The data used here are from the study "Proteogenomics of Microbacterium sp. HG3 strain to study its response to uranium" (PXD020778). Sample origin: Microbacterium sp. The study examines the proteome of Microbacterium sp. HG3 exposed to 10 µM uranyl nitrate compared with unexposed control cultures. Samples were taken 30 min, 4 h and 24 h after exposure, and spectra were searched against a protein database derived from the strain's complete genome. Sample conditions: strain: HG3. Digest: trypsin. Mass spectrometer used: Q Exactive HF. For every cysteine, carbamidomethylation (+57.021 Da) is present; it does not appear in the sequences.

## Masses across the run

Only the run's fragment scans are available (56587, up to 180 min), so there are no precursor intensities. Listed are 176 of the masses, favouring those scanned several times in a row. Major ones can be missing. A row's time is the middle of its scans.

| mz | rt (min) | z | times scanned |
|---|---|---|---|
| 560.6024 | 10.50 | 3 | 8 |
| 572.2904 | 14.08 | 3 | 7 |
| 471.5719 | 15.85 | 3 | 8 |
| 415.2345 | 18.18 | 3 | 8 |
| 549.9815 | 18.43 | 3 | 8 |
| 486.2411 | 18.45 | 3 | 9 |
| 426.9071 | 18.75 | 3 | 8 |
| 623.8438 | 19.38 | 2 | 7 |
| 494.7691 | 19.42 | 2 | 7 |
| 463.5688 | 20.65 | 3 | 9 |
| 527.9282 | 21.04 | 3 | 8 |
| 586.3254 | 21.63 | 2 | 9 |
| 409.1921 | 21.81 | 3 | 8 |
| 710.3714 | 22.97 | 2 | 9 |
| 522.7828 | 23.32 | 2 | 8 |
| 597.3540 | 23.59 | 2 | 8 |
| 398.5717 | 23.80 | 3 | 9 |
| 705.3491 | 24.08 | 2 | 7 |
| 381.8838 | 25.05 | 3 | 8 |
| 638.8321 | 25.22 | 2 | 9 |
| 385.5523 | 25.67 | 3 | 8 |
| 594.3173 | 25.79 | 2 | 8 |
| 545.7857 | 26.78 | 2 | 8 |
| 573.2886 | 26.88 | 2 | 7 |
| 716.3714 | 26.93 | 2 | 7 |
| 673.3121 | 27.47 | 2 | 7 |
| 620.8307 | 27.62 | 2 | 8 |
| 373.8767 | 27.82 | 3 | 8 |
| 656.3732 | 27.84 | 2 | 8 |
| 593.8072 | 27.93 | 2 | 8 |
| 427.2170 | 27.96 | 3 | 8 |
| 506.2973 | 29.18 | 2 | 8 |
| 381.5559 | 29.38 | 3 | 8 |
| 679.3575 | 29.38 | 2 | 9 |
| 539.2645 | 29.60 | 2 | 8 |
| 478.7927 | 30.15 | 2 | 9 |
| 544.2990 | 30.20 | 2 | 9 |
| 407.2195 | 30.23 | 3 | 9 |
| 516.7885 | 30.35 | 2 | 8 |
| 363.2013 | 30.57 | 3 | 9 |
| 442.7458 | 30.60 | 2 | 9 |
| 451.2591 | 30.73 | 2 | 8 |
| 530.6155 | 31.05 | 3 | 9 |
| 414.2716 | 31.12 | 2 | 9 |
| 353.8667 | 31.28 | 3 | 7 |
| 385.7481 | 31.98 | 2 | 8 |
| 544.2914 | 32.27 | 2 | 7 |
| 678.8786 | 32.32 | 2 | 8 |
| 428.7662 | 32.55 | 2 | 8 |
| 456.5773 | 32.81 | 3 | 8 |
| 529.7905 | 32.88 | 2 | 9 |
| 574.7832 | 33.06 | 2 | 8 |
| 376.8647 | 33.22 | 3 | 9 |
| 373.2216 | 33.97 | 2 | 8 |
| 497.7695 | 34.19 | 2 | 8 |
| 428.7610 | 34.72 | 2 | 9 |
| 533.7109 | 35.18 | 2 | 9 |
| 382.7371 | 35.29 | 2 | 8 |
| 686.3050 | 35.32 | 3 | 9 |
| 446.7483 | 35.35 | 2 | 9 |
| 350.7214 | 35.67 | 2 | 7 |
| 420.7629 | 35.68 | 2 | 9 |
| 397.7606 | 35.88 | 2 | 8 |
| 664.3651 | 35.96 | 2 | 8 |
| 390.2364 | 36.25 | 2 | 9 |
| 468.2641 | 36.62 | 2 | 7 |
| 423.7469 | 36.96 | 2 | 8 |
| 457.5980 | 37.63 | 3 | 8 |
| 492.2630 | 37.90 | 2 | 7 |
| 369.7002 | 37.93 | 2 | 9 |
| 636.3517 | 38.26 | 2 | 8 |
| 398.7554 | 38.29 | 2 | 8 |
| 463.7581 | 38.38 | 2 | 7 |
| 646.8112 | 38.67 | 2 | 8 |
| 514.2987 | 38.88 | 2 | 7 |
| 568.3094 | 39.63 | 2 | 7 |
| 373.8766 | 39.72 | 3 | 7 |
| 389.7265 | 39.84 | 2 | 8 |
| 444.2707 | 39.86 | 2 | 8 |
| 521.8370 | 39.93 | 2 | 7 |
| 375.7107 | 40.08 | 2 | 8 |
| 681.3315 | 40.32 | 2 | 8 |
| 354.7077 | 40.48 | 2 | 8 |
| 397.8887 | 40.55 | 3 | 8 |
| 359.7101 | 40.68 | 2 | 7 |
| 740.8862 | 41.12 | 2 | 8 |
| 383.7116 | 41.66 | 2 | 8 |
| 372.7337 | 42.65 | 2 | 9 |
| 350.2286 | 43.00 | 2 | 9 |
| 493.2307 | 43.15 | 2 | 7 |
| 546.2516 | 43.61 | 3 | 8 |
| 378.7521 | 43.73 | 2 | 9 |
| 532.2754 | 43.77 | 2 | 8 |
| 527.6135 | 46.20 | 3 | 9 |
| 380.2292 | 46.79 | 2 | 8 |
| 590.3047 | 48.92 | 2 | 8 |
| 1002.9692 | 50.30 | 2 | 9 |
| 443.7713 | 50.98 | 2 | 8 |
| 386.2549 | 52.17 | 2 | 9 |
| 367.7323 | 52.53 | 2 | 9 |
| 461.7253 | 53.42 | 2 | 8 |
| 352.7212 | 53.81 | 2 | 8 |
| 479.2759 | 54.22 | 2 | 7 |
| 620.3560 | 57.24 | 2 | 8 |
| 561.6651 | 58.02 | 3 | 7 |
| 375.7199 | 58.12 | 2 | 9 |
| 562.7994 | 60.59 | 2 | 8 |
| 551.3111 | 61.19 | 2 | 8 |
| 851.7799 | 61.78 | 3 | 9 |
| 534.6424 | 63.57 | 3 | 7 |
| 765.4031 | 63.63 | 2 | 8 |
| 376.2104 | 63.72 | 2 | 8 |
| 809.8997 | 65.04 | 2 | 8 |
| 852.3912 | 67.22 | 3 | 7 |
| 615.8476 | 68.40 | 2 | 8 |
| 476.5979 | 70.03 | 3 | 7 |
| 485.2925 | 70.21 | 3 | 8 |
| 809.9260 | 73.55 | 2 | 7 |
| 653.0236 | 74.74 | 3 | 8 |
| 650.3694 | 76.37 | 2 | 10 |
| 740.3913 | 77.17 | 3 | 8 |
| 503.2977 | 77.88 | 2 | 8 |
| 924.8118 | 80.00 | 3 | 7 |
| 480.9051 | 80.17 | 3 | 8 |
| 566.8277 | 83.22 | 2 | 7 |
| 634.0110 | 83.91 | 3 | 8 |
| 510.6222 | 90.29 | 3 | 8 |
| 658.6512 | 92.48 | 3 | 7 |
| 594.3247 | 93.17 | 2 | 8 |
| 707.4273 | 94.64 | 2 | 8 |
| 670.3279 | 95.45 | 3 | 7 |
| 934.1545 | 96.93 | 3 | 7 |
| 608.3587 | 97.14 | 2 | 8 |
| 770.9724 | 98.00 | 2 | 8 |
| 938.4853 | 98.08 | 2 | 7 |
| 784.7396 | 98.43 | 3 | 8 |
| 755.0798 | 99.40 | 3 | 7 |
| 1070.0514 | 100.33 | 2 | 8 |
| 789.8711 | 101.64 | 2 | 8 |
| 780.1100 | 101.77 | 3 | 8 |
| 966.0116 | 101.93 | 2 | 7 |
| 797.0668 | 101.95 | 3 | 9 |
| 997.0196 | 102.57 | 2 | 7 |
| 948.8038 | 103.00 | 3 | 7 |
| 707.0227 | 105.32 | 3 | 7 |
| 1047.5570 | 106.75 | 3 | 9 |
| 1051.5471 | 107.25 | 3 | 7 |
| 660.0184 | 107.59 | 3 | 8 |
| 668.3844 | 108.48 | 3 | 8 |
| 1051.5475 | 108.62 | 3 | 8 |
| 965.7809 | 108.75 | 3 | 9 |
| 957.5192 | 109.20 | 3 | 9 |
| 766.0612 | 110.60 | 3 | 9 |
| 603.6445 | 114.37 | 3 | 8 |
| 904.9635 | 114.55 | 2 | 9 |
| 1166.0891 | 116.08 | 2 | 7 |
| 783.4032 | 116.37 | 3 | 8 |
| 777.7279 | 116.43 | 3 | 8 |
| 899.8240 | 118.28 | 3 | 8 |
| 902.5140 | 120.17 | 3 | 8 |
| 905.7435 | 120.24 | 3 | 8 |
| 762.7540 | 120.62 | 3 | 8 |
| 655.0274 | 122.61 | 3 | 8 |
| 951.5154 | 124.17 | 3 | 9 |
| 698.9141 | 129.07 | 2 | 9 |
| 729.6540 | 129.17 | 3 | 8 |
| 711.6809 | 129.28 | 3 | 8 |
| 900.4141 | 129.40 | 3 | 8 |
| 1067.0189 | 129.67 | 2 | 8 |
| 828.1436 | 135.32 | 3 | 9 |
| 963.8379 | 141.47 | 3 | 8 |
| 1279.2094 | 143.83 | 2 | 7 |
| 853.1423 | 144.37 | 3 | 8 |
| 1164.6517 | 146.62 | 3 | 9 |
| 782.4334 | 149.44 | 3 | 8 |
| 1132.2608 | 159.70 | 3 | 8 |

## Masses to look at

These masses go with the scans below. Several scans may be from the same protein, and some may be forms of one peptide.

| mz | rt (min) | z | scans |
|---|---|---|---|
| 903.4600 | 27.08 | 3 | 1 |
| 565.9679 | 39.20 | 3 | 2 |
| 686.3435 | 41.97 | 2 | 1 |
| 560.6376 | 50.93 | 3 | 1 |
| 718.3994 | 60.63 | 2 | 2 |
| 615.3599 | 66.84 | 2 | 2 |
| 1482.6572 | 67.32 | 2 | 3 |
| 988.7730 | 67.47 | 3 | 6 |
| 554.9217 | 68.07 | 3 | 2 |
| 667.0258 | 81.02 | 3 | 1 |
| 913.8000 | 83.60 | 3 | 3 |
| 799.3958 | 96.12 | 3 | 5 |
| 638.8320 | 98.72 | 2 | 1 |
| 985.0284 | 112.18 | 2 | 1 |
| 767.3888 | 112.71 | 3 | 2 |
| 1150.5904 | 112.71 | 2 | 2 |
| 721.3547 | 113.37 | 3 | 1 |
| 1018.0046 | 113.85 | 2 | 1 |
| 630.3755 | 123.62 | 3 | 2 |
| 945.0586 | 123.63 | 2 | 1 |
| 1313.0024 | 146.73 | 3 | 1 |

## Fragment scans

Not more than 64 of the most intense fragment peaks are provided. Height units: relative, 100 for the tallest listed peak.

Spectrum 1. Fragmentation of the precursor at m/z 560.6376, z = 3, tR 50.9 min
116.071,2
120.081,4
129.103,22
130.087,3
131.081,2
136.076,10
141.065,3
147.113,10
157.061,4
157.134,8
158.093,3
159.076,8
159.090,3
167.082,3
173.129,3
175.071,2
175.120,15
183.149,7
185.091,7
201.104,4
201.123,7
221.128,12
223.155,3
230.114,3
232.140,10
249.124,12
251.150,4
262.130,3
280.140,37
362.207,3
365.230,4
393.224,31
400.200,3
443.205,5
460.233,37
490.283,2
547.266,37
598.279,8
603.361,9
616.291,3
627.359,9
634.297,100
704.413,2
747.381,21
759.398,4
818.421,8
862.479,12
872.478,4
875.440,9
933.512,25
Matched peaks: 175.120 -> y1 +R; 232.140 -> y2 +G; 460.233 -> y4 +PM; 547.266 -> y5 +S; 634.297 -> y6 +S; 747.381 -> y7 +I; 818.421 -> y8 +A; 875.440 -> y9 +G; 280.140 -> b3 +AAH; 393.224 -> b4 +L; 603.361 -> b6 +PI; 704.413 -> b7 +T; 862.479 -> b9 +TG; 933.512 -> b10 +A; 158.093 -> y1-NH3; 443.205 -> y4-NH3; 616.291 -> y6-H2O; 262.130 -> b3-H2O; 365.230 -> a4; 131.081 -> internal-TG-CO; 141.065 -> internal-TG-H2O; 157.061 -> internal-SS-H2O; 159.076 -> internal-TG; 167.082 -> internal-SP-H2O; 173.129 -> internal-IS-CO; 175.071 -> internal-SS; 185.091 -> internal-SP; 201.123 -> internal-IS; 223.155 -> internal-HL-CO; 230.114 -> internal-TGA; 251.150 -> internal-HL
Candidate peptides:
#1 AAHLPITTGAISSPMGR | firm, 99%

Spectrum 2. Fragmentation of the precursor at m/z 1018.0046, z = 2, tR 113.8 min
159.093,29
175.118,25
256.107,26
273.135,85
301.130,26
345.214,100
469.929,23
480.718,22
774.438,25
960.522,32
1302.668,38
Matched peaks: 345.214 -> y3 +PTK; 774.438 -> y7; 960.522 -> y8 +W; 1302.668 -> y11 +DNI; 301.130 -> b2 +NW; 273.135 -> a2; 159.093 -> imm W
Candidate peptides:
#1 NWDGFIDNIWTQSLPTK | good, 90%

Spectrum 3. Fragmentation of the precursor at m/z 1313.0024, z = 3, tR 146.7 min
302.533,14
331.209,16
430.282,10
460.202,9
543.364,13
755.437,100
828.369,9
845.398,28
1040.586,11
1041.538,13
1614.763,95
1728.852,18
Matched peaks: 331.209 -> y3 +VGR; 430.282 -> y4 +V; 543.364 -> y5 +I; 755.437 -> y7 +PD; 1041.538 -> y10 +NGD; 1614.763 -> y15; 460.202 -> b5; 845.398 -> b9; 828.369 -> b9-NH3
Candidate peptides:
#1 STAAELSANPDLPLALVGDFNIIPFDVDNGDPDIVVGR | tentative, 60%

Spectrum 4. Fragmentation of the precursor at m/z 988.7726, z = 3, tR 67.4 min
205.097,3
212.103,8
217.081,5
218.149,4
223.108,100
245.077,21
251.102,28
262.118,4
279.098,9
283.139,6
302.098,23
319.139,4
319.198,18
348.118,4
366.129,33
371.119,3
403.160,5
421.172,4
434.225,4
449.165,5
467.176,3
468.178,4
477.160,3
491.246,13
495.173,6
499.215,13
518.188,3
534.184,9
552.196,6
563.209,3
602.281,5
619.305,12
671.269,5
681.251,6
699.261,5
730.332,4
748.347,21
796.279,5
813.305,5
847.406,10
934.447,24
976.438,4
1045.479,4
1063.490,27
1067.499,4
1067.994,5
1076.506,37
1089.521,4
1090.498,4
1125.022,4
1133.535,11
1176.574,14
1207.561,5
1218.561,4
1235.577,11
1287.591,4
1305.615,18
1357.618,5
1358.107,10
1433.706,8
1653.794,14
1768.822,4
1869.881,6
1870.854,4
Matched peaks: 218.149 -> y2 +AK; 319.198 -> y3 +T; 434.225 -> y4 +D; 491.246 -> y5 +G; 619.305 -> y6 +Q; 748.347 -> y7 +E; 934.447 -> y9 +SV; 1063.490 -> y10 +E; 1176.574 -> y11 +I; 1305.615 -> y12 +E; 1433.706 -> y13 +K; 1653.794 -> y15 +GY; 1768.822 -> y16 +D; 1869.881 -> y17 +T; 1076.506 -> y20^2 +PNA; 1133.535 -> y21^2 +N; 1235.577 -> y23^2 +GF; 1357.618 -> y25^2 +DE; 251.102 -> b2 +SY; 366.129 -> b3 +D; 495.173 -> b4 +E; 552.196 -> b5 +G; 699.261 -> b6 +F; 813.305 -> b7 +N; 602.281 -> y6-NH3; 730.332 -> y7-H2O; 1045.479 -> y10-H2O; 1067.499 -> y20-H2O^2; 1067.994 -> y20-NH3^2; 1125.022 -> y21-NH3^2; 348.118 -> b3-H2O; 477.160 -> b4-H2O; 534.184 -> b5-H2O; 681.251 -> b6-H2O; 796.279 -> b7-NH3; 223.108 -> a2; 467.176 -> a4; 671.269 -> a6; 205.097 -> internal-GF; 212.103 -> internal-NP; 217.081 -> internal-TD; 245.077 -> internal-DE; 262.118 -> internal-FN; 279.098 -> internal-YD; 283.139 -> internal-PNA; 302.098 -> internal-DEG; 319.139 -> internal-GFN; 449.165 -> internal-DEGF; 499.215 -> internal-PNATD
Candidate peptides:
#1 SYDEGFNPNATDGYKEIESVEQGDTAK | firm, 99%

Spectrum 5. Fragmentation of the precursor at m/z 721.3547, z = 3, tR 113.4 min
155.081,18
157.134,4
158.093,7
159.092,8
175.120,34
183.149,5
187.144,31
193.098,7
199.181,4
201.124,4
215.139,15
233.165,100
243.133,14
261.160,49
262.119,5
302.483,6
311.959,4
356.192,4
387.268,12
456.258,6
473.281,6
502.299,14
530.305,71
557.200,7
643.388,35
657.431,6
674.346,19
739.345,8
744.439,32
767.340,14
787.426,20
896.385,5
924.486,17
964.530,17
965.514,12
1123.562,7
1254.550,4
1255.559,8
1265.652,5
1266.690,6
Matched peaks: nothing assigned
Candidate peptides: not identified

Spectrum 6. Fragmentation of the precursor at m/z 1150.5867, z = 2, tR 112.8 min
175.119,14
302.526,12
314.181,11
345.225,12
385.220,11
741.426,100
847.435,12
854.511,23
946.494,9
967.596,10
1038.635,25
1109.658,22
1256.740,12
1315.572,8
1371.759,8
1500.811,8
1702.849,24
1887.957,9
Matched peaks: 175.119 -> y1 +R; 345.225 -> y3 +AV; 741.426 -> y7; 854.511 -> y8 +L; 967.596 -> y9 +L; 1038.635 -> y10 +A; 1256.740 -> y12 +FA; 1371.759 -> y13 +D; 1500.811 -> y14 +E; 1887.957 -> y18
Candidate peptides:
#1 GGGGLAGQSDEDFAALLPALDAVR | good, 90%

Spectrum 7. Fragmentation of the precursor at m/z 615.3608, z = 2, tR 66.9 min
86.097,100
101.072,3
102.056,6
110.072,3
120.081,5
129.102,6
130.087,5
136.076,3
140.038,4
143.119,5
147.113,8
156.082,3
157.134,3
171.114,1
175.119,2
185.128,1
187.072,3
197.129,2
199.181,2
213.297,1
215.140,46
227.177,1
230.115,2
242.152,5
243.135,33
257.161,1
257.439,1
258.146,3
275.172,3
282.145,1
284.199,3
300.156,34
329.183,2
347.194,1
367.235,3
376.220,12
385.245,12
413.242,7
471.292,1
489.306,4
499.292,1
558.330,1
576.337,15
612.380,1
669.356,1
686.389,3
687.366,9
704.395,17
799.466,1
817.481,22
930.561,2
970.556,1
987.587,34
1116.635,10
Matched peaks: 147.113 -> y1 +K; 275.172 -> y2 +Q; 376.220 -> y3 +T; 489.306 -> y4 +L; 576.337 -> y5 +S; 704.395 -> y6 +Q; 817.481 -> y7 +I; 930.561 -> y8 +L; 987.587 -> y9 +G; 1116.635 -> y10 +E; 243.135 -> b2 +IE; 300.156 -> b3 +G; 413.242 -> b4 +L; 129.102 -> y1-H2O; 130.087 -> y1-NH3; 257.161 -> y2-H2O; 258.146 -> y2-NH3; 471.292 -> y4-H2O; 558.330 -> y5-H2O; 686.389 -> y6-H2O; 687.366 -> y6-NH3; 799.466 -> y7-H2O; 970.556 -> y9-NH3; 282.145 -> b3-H2O; 215.140 -> a2; 385.245 -> a4; 143.119 -> internal-GL-CO; 171.114 -> internal-GL; 187.072 -> internal-EG; 199.181 -> internal-LI-CO; 227.177 -> internal-LI; 230.115 -> internal-TQ; 242.152 -> internal-IQ; 284.199 -> internal-GLI; 329.183 -> internal-IQS; 86.097 -> imm L/I; 101.072 -> imm Q; 102.056 -> imm E
Candidate peptides:
#1 IEGLIQSLTQK | firm, 99%

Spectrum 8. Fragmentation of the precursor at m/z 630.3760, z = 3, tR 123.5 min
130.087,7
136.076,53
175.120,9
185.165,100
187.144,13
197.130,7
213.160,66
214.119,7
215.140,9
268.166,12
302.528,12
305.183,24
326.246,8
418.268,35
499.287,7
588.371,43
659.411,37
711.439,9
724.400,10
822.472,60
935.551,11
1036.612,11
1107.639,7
Matched peaks: 305.183 -> y3 +GTK; 418.268 -> y4 +L; 588.371 -> y6 +GI; 659.411 -> y7 +A; 822.472 -> y8 +Y; 935.551 -> y9 +L; 1036.612 -> y10 +T; 1107.639 -> y11 +A; 213.160 -> b2 +LV; 326.246 -> b3 +L; 711.439 -> b8; 130.087 -> y1-NH3; 185.165 -> a2; 187.144 -> internal-LT-CO; 197.130 -> internal-LT-H2O; 214.119 -> internal-AAA; 215.140 -> internal-LT; 136.076 -> imm Y
Candidate peptides:
#1 LVLTAAAAAATLYAGILGTK | firm, 99%

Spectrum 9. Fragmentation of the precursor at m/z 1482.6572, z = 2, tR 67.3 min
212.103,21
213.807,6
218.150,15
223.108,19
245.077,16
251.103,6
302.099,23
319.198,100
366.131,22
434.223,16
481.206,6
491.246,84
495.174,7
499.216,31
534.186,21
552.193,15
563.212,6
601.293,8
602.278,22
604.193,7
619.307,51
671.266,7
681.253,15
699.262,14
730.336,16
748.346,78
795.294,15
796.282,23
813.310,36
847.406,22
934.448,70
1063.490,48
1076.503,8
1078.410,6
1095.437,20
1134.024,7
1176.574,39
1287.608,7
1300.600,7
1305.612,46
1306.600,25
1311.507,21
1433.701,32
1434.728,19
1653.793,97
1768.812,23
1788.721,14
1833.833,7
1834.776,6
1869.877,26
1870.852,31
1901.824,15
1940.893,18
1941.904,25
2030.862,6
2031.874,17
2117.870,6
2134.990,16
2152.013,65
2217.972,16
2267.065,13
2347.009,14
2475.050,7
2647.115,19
The same neutral mass as scan 4, in a different charge state and at about the same time. The peaks in common include scan 4's y10, y11, y12, y13, y15, y16, y17 and y20^2.
Matched peaks: 218.150 -> y2 +AK; 319.198 -> y3 +T; 434.223 -> y4 +D; 491.246 -> y5 +G; 619.307 -> y6 +Q; 748.346 -> y7 +E; 847.406 -> y8 +V; 934.448 -> y9 +S; 1063.490 -> y10 +E; 1176.574 -> y11 +I; 1305.612 -> y12 +E; 1433.701 -> y13 +K; 1653.793 -> y15 +GY; 1768.812 -> y16 +D; 1869.877 -> y17 +T; 1940.893 -> y18 +A; 2152.013 -> y20 +PN; 1076.503 -> y20^2; 251.103 -> b2 +SY; 366.131 -> b3 +D; 495.174 -> b4 +E; 552.193 -> b5 +G; 699.262 -> b6 +F; 813.310 -> b7 +N; 1095.437 -> b10 +PNA; 1311.507 -> b12 +TD; 1788.721 -> b16; 1901.824 -> b17 +I; 2030.862 -> b18 +E; 2117.870 -> b19 +S; 601.293 -> y6-H2O; 602.278 -> y6-NH3; 730.336 -> y7-H2O; 1287.608 -> y12-H2O; 2134.990 -> y20-NH3; 534.186 -> b5-H2O; 681.253 -> b6-H2O; 795.294 -> b7-H2O; 796.282 -> b7-NH3; 1078.410 -> b10-NH3; 223.108 -> a2; 671.266 -> a6; 212.103 -> internal-NP; 245.077 -> internal-DE; 302.099 -> internal-DEG; 499.216 -> internal-PNATD; 1941.904 -> y18+i
Candidate peptides:
#1 SYDEGFNPNATDGYKEIESVEQGDTAK | firm, 99%

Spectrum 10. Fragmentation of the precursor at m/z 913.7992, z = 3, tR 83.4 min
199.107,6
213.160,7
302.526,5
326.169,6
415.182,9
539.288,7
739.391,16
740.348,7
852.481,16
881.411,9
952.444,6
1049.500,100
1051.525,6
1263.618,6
Matched peaks: 881.411 -> y7; 952.444 -> y8 +A; 1049.500 -> y9 +P; 213.160 -> b2 +VL; 739.391 -> b8; 852.481 -> b9 +L; 199.107 -> internal-TP; 326.169 -> internal-PID; 415.182 -> internal-DPTT
Candidate peptides:
#1 VLTPDAAALPIDPTTDVPAGYTEQQR | good, 90%

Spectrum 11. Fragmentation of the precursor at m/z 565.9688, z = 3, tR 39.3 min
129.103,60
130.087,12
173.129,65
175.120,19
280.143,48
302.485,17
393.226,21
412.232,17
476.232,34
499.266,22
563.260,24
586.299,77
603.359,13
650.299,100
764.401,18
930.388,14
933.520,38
Against scan 1, this peptide measures about 15.99 Da heavier. Recurring here: that scan's b3, b4, b6, b10 and y1. Shifted by that mass: scan 1's y4 to 476.232, y5 to 563.260, y6 to 650.299.
Matched peaks: 175.120 -> y1 +R; 476.232 -> y4 +PM[Oxidation]G; 563.260 -> y5 +S; 650.299 -> y6 +S; 280.143 -> b3 +AAH; 393.226 -> b4 +L; 603.359 -> b6 +PI; 933.520 -> b10; 412.232 -> y4-CH4SO; 499.266 -> y5-CH4SO; 586.299 -> y6-CH4SO
Candidate peptides:
#1 AAHLPITTGAISSPM[Oxidation]GR | firm, 99%

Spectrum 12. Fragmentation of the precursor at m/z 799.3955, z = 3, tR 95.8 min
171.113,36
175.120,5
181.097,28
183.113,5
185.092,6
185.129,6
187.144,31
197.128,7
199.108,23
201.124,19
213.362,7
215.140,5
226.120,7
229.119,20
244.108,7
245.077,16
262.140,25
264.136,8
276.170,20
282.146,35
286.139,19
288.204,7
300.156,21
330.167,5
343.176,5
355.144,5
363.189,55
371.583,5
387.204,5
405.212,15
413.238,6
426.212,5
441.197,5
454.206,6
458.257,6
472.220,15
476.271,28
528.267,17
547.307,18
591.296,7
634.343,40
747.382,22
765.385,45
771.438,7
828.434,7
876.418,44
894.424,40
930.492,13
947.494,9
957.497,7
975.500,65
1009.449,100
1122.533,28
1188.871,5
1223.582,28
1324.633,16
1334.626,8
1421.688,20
Matched peaks: 262.140 -> y2 +DK; 363.189 -> y3 +T; 476.271 -> y4 +L; 547.307 -> y5 +A; 634.343 -> y6 +S; 765.385 -> y7 +M; 894.424 -> y8 +E; 1009.449 -> y9 +D; 1122.533 -> y10 +L; 1223.582 -> y11 +T; 1324.633 -> y12 +T; 1421.688 -> y13 +P; 276.170 -> b2 +FK; 405.212 -> b3 +E; 591.296 -> b4 +W; 747.382 -> b6 +GV; 876.418 -> b7 +E; 975.500 -> b8 +V; 458.257 -> y4-H2O; 387.204 -> b3-H2O; 957.497 -> b8-H2O; 528.267 -> b9-NH3^2; 947.494 -> a8; 171.113 -> internal-PT-CO; 181.097 -> internal-PT-H2O; 185.129 -> internal-AL; 187.144 -> internal-TL-CO; 197.128 -> internal-VP; 199.108 -> internal-PT; 201.124 -> internal-VE-CO; 215.140 -> internal-TL; 229.119 -> internal-VE; 244.108 -> internal-WG; 245.077 -> internal-DE; 282.146 -> internal-PTT-H2O; 286.139 -> internal-GVE; 300.156 -> internal-PTT; 330.167 -> internal-TLD; 343.176 -> internal-WGV; 413.238 -> internal-PTTL; 472.220 -> internal-EWGV
Candidate peptides:
#1 FKEWGVEVPTTLDEMSALTDK | firm, 99%

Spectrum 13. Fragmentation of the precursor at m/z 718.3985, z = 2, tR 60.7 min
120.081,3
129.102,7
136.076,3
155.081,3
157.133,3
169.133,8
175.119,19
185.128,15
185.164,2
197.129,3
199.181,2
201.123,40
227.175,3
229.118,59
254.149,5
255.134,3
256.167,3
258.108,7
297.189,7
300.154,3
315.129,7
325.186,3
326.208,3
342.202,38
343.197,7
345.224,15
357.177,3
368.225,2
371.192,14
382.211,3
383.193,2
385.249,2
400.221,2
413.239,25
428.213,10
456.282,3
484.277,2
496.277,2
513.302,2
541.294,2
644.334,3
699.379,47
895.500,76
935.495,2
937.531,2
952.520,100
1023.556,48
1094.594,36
Matched peaks: 175.119 -> y1 +R; 345.224 -> y3 +AV; 699.379 -> y7; 895.500 -> y9 +PV; 952.520 -> y10 +G; 1023.556 -> y11 +A; 1094.594 -> y12 +A; 229.118 -> b2 +DI; 342.202 -> b3 +I; 413.239 -> b4 +A; 484.277 -> b5 +A; 541.294 -> b6 +G; 935.495 -> y10-NH3; 201.123 -> a2; 456.282 -> a5; 513.302 -> a6; 155.081 -> internal-GP; 157.133 -> internal-IA-CO; 169.133 -> internal-PV-CO; 185.128 -> internal-IA; 197.129 -> internal-PV; 199.181 -> internal-II-CO; 227.175 -> internal-II; 254.149 -> internal-GPV; 256.167 -> internal-IAA; 258.108 -> internal-AAD; 325.186 -> internal-AGPV; 357.177 -> internal-ADAV
Candidate peptides:
#1 DIIAAGPVPAADAVR | firm, 99%

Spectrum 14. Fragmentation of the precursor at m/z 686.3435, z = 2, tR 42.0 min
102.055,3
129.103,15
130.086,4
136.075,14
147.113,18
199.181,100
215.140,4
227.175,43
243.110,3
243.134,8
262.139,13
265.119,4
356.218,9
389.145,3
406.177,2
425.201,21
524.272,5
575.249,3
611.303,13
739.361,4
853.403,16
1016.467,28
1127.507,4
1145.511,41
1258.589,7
Matched peaks: 147.113 -> y1 +K; 262.139 -> y2 +D; 425.201 -> y3 +Y; 524.272 -> y4 +V; 611.303 -> y5 +S; 739.361 -> y6 +Q; 853.403 -> y7 +N; 1016.467 -> y8 +Y; 1145.511 -> y9 +E; 1258.589 -> y10 +L; 227.175 -> b2 +LL; 356.218 -> b3 +E; 129.103 -> y1-H2O; 130.086 -> y1-NH3; 1127.507 -> y9-H2O; 199.181 -> a2; 215.140 -> internal-LE-CO; 243.110 -> internal-NQ; 243.134 -> internal-LE; 102.055 -> imm E; 136.075 -> imm Y
Candidate peptides:
#1 LLEYNQSVYDK | firm, 99%

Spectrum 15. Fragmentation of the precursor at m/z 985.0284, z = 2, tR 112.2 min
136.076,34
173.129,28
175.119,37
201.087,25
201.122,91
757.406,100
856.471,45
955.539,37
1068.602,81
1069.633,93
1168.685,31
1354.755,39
Matched peaks: 175.119 -> y1 +R; 757.406 -> y6; 856.471 -> y7 +V; 955.539 -> y8 +V; 1068.602 -> y9 +L; 201.122 -> b2 +SL; 173.129 -> a2; 201.087 -> internal-AE
Candidate peptides:
#1 SLVDAEADVLVVPAEWVR isolated at M+1 | good, 90%

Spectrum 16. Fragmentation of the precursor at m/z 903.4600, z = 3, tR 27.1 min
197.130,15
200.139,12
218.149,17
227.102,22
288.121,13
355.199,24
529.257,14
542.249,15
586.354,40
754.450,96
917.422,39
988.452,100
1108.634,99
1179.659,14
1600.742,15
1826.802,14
Matched peaks: 218.149 -> y2 +AK; 586.354 -> y6; 754.450 -> y8 +PA; 1108.634 -> y11 +PEK; 1179.659 -> y12 +A; 200.139 -> b2 +KA; 529.257 -> b5 +AEE; 917.422 -> b9; 988.452 -> b10 +A; 1600.742 -> b16; 1826.802 -> b18 +PE; 197.130 -> internal-PV; 227.102 -> internal-PE; 355.199 -> internal-PEK
Candidate peptides:
#1 KAAEETTADAPVETDAPEKPAPLSAAK | good, 90%

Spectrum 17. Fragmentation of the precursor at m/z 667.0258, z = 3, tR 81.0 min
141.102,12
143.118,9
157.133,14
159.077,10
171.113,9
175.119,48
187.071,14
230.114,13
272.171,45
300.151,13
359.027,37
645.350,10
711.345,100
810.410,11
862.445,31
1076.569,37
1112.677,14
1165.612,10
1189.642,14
Matched peaks: 175.119 -> y1 +R; 711.345 -> y5; 810.410 -> y6 +V; 1076.569 -> b10; 1189.642 -> b11 +I; 157.133 -> a2
Candidate peptides:
#1 AILVHAINDEIVPFYER | good, 90%

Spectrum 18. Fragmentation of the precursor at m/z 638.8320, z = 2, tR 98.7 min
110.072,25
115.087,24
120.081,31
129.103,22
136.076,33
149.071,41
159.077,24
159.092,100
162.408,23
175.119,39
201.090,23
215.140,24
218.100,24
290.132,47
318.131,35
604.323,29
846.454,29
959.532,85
Matched peaks: 175.119 -> y1 +R; 604.323 -> y6; 846.454 -> y8 +EL; 959.532 -> y9 +L; 318.131 -> b2 +WM; 290.132 -> a2; 159.092 -> imm W
Candidate peptides:
#1 WMLELGAIGMR | good, 90%

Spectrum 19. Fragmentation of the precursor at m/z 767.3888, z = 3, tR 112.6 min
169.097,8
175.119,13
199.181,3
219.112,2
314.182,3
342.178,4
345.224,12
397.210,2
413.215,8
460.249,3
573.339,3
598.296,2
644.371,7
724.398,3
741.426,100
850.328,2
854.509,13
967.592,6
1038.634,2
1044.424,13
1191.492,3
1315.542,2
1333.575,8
The same neutral mass as scan 6, in a different charge state and at about the same time. Shared peaks include scan 6's y1, y3, y7, y8, y9 and y10.
Matched peaks: 175.119 -> y1 +R; 345.224 -> y3 +AV; 460.249 -> y4 +D; 573.339 -> y5 +L; 644.371 -> y6 +A; 741.426 -> y7 +P; 854.509 -> y8 +L; 967.592 -> y9 +L; 1038.634 -> y10 +A; 342.178 -> b5; 413.215 -> b6 +A; 598.296 -> b8 +GQ; 1044.424 -> b12; 1191.492 -> b13 +F; 1333.575 -> b15 +AA; 314.182 -> y6-NH3^2; 724.398 -> y7-NH3; 1315.542 -> b15-H2O; 169.097 -> internal-PA; 219.112 -> internal-FA; 397.210 -> internal-PALD
Candidate peptides:
#1 GGGGLAGQSDEDFAALLPALDAVR | firm, 99%

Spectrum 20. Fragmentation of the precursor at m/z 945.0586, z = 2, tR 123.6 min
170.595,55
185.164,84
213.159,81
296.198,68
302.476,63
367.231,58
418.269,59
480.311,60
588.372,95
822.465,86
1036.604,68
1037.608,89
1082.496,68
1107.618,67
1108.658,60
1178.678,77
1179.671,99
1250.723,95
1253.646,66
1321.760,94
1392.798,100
Same neutral mass as scan 8, at another charge and at about the same time. Shared peaks include scan 8's b2, y4, y6, y8 and y10.
Matched peaks: 418.269 -> y4; 588.372 -> y6 +GI; 822.465 -> y8 +YA; 1036.604 -> y10 +TL; 1178.678 -> y12 +AA; 213.159 -> b2 +LV; 480.311 -> b5-H2O; 185.164 -> a2
Candidate peptides:
#1 LVLTAAAAAATLYAGILGTK | good, 90%

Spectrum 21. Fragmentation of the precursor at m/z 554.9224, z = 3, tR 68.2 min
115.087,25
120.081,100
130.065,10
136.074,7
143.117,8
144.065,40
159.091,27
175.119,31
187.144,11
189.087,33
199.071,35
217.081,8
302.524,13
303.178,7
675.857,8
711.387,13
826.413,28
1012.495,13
Matched peaks: 175.119 -> y1 +R; 303.178 -> y2 +Q; 711.387 -> y6; 826.413 -> y7 +D; 1012.495 -> y8 +W; 217.081 -> b2 +DT; 199.071 -> b2-H2O; 189.087 -> a2; 120.081 -> imm F; 159.091 -> imm W
Candidate peptides:
#1 DTESAFWDTVAHQR | good, 90%

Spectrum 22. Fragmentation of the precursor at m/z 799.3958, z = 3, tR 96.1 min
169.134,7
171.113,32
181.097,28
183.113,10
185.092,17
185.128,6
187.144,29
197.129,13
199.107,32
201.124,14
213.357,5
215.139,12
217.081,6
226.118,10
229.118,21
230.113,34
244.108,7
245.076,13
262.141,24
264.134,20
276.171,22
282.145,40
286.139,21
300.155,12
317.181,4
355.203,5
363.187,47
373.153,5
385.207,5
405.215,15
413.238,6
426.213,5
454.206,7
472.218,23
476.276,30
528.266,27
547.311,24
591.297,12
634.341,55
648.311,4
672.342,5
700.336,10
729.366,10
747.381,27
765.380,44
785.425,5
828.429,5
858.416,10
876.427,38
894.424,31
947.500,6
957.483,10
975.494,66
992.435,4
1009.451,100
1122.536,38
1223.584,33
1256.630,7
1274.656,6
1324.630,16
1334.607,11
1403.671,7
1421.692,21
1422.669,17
The same precursor as scan 12 and at about the same time. Shared peaks include that scan's y6, y7, y8, y9, y10, y11, y12 and y13.
Matched peaks: 262.141 -> y2 +DK; 363.187 -> y3 +T; 476.276 -> y4 +L; 547.311 -> y5 +A; 634.341 -> y6 +S; 765.380 -> y7 +M; 894.424 -> y8 +E; 1009.451 -> y9 +D; 1122.536 -> y10 +L; 1223.584 -> y11 +T; 1324.630 -> y12 +T; 1421.692 -> y13 +P; 276.171 -> b2 +FK; 405.215 -> b3 +E; 591.297 -> b4 +W; 648.311 -> b5 +G; 747.381 -> b6 +V; 876.427 -> b7 +E; 975.494 -> b8 +V; 1274.656 -> b11 +PTT; 992.435 -> y9-NH3; 1403.671 -> y13-H2O; 729.366 -> b6-H2O; 858.416 -> b7-H2O; 957.483 -> b8-H2O; 528.266 -> b9-NH3^2; 1256.630 -> b11-H2O; 947.500 -> a8; 169.134 -> internal-VP-CO; 171.113 -> internal-PT-CO; 181.097 -> internal-PT-H2O; 185.128 -> internal-AL; 187.144 -> internal-TL-CO; 197.129 -> internal-VP; 199.107 -> internal-PT; 201.124 -> internal-VE-CO; 215.139 -> internal-TL; 217.081 -> internal-TD; 229.118 -> internal-VE; 244.108 -> internal-WG; 245.076 -> internal-DE; 282.145 -> internal-PTT-H2O; 286.139 -> internal-GVE; 300.155 -> internal-PTT; 373.153 -> internal-EWG; 385.207 -> internal-GVEV; 413.238 -> internal-PTTL; 472.218 -> internal-EWGV
Candidate peptides:
#1 FKEWGVEVPTTLDEMSALTDK | firm, 99%

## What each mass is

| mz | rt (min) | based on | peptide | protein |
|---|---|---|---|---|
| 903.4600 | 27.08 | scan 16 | KAAEETTADAPVETDAPEKPAPLSAAK | - |
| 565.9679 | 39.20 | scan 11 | AAHLPITTGAISSPM[Oxidation]GR | - |
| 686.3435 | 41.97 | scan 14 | LLEYNQSVYDK | M23 family metallopeptidase (A0AAD3X0R0) |
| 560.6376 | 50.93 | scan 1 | AAHLPITTGAISSPMGR | - |
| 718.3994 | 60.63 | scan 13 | DIIAAGPVPAADAVR | - |
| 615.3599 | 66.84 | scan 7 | IEGLIQSLTQK | M23 family metallopeptidase (A0AAD3X0R0) |
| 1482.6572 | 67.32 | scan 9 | SYDEGFNPNATDGYKEIESVEQGDTAK | - |
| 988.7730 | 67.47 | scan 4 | SYDEGFNPNATDGYKEIESVEQGDTAK | - |
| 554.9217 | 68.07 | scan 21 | DTESAFWDTVAHQR | - |
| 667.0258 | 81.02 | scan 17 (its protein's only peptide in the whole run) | AILVHAINDEIVPFYER | GNAT family N-acetyltransferase (A0AAD3X010) (rests on one peptide) |
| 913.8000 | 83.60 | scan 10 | VLTPDAAALPIDPTTDVPAGYTEQQR | - |
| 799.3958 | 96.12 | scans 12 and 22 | FKEWGVEVPTTLDEMSALTDK | - |
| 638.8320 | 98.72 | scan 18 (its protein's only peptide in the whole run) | WMLELGAIGMR | DUF1731 domain-containing protein (A0AAJ5SGW4) (rests on one peptide) |
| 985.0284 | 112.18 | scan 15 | SLVDAEADVLVVPAEWVR isolated at M+1 | - |
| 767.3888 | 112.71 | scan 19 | GGGGLAGQSDEDFAALLPALDAVR | - |
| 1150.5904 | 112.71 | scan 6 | GGGGLAGQSDEDFAALLPALDAVR | - |
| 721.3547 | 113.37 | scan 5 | unassigned | - |
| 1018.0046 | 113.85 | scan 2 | NWDGFIDNIWTQSLPTK | - |
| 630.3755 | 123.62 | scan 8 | LVLTAAAAAATLYAGILGTK | - |
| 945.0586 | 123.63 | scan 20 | LVLTAAAAAATLYAGILGTK | - |
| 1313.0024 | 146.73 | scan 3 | STAAELSANPDLPLALVGDFNIIPFDVDNGDPDIVVGR (uncertain) | - |

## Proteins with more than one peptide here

- Scans 7 and 14: 2 peptides of M23 family metallopeptidase (F6W70_12450, A0AAD3X0R0, Microbacterium maritypicum). These scans cover residues 91-101 and 192-202 of its 452 residues.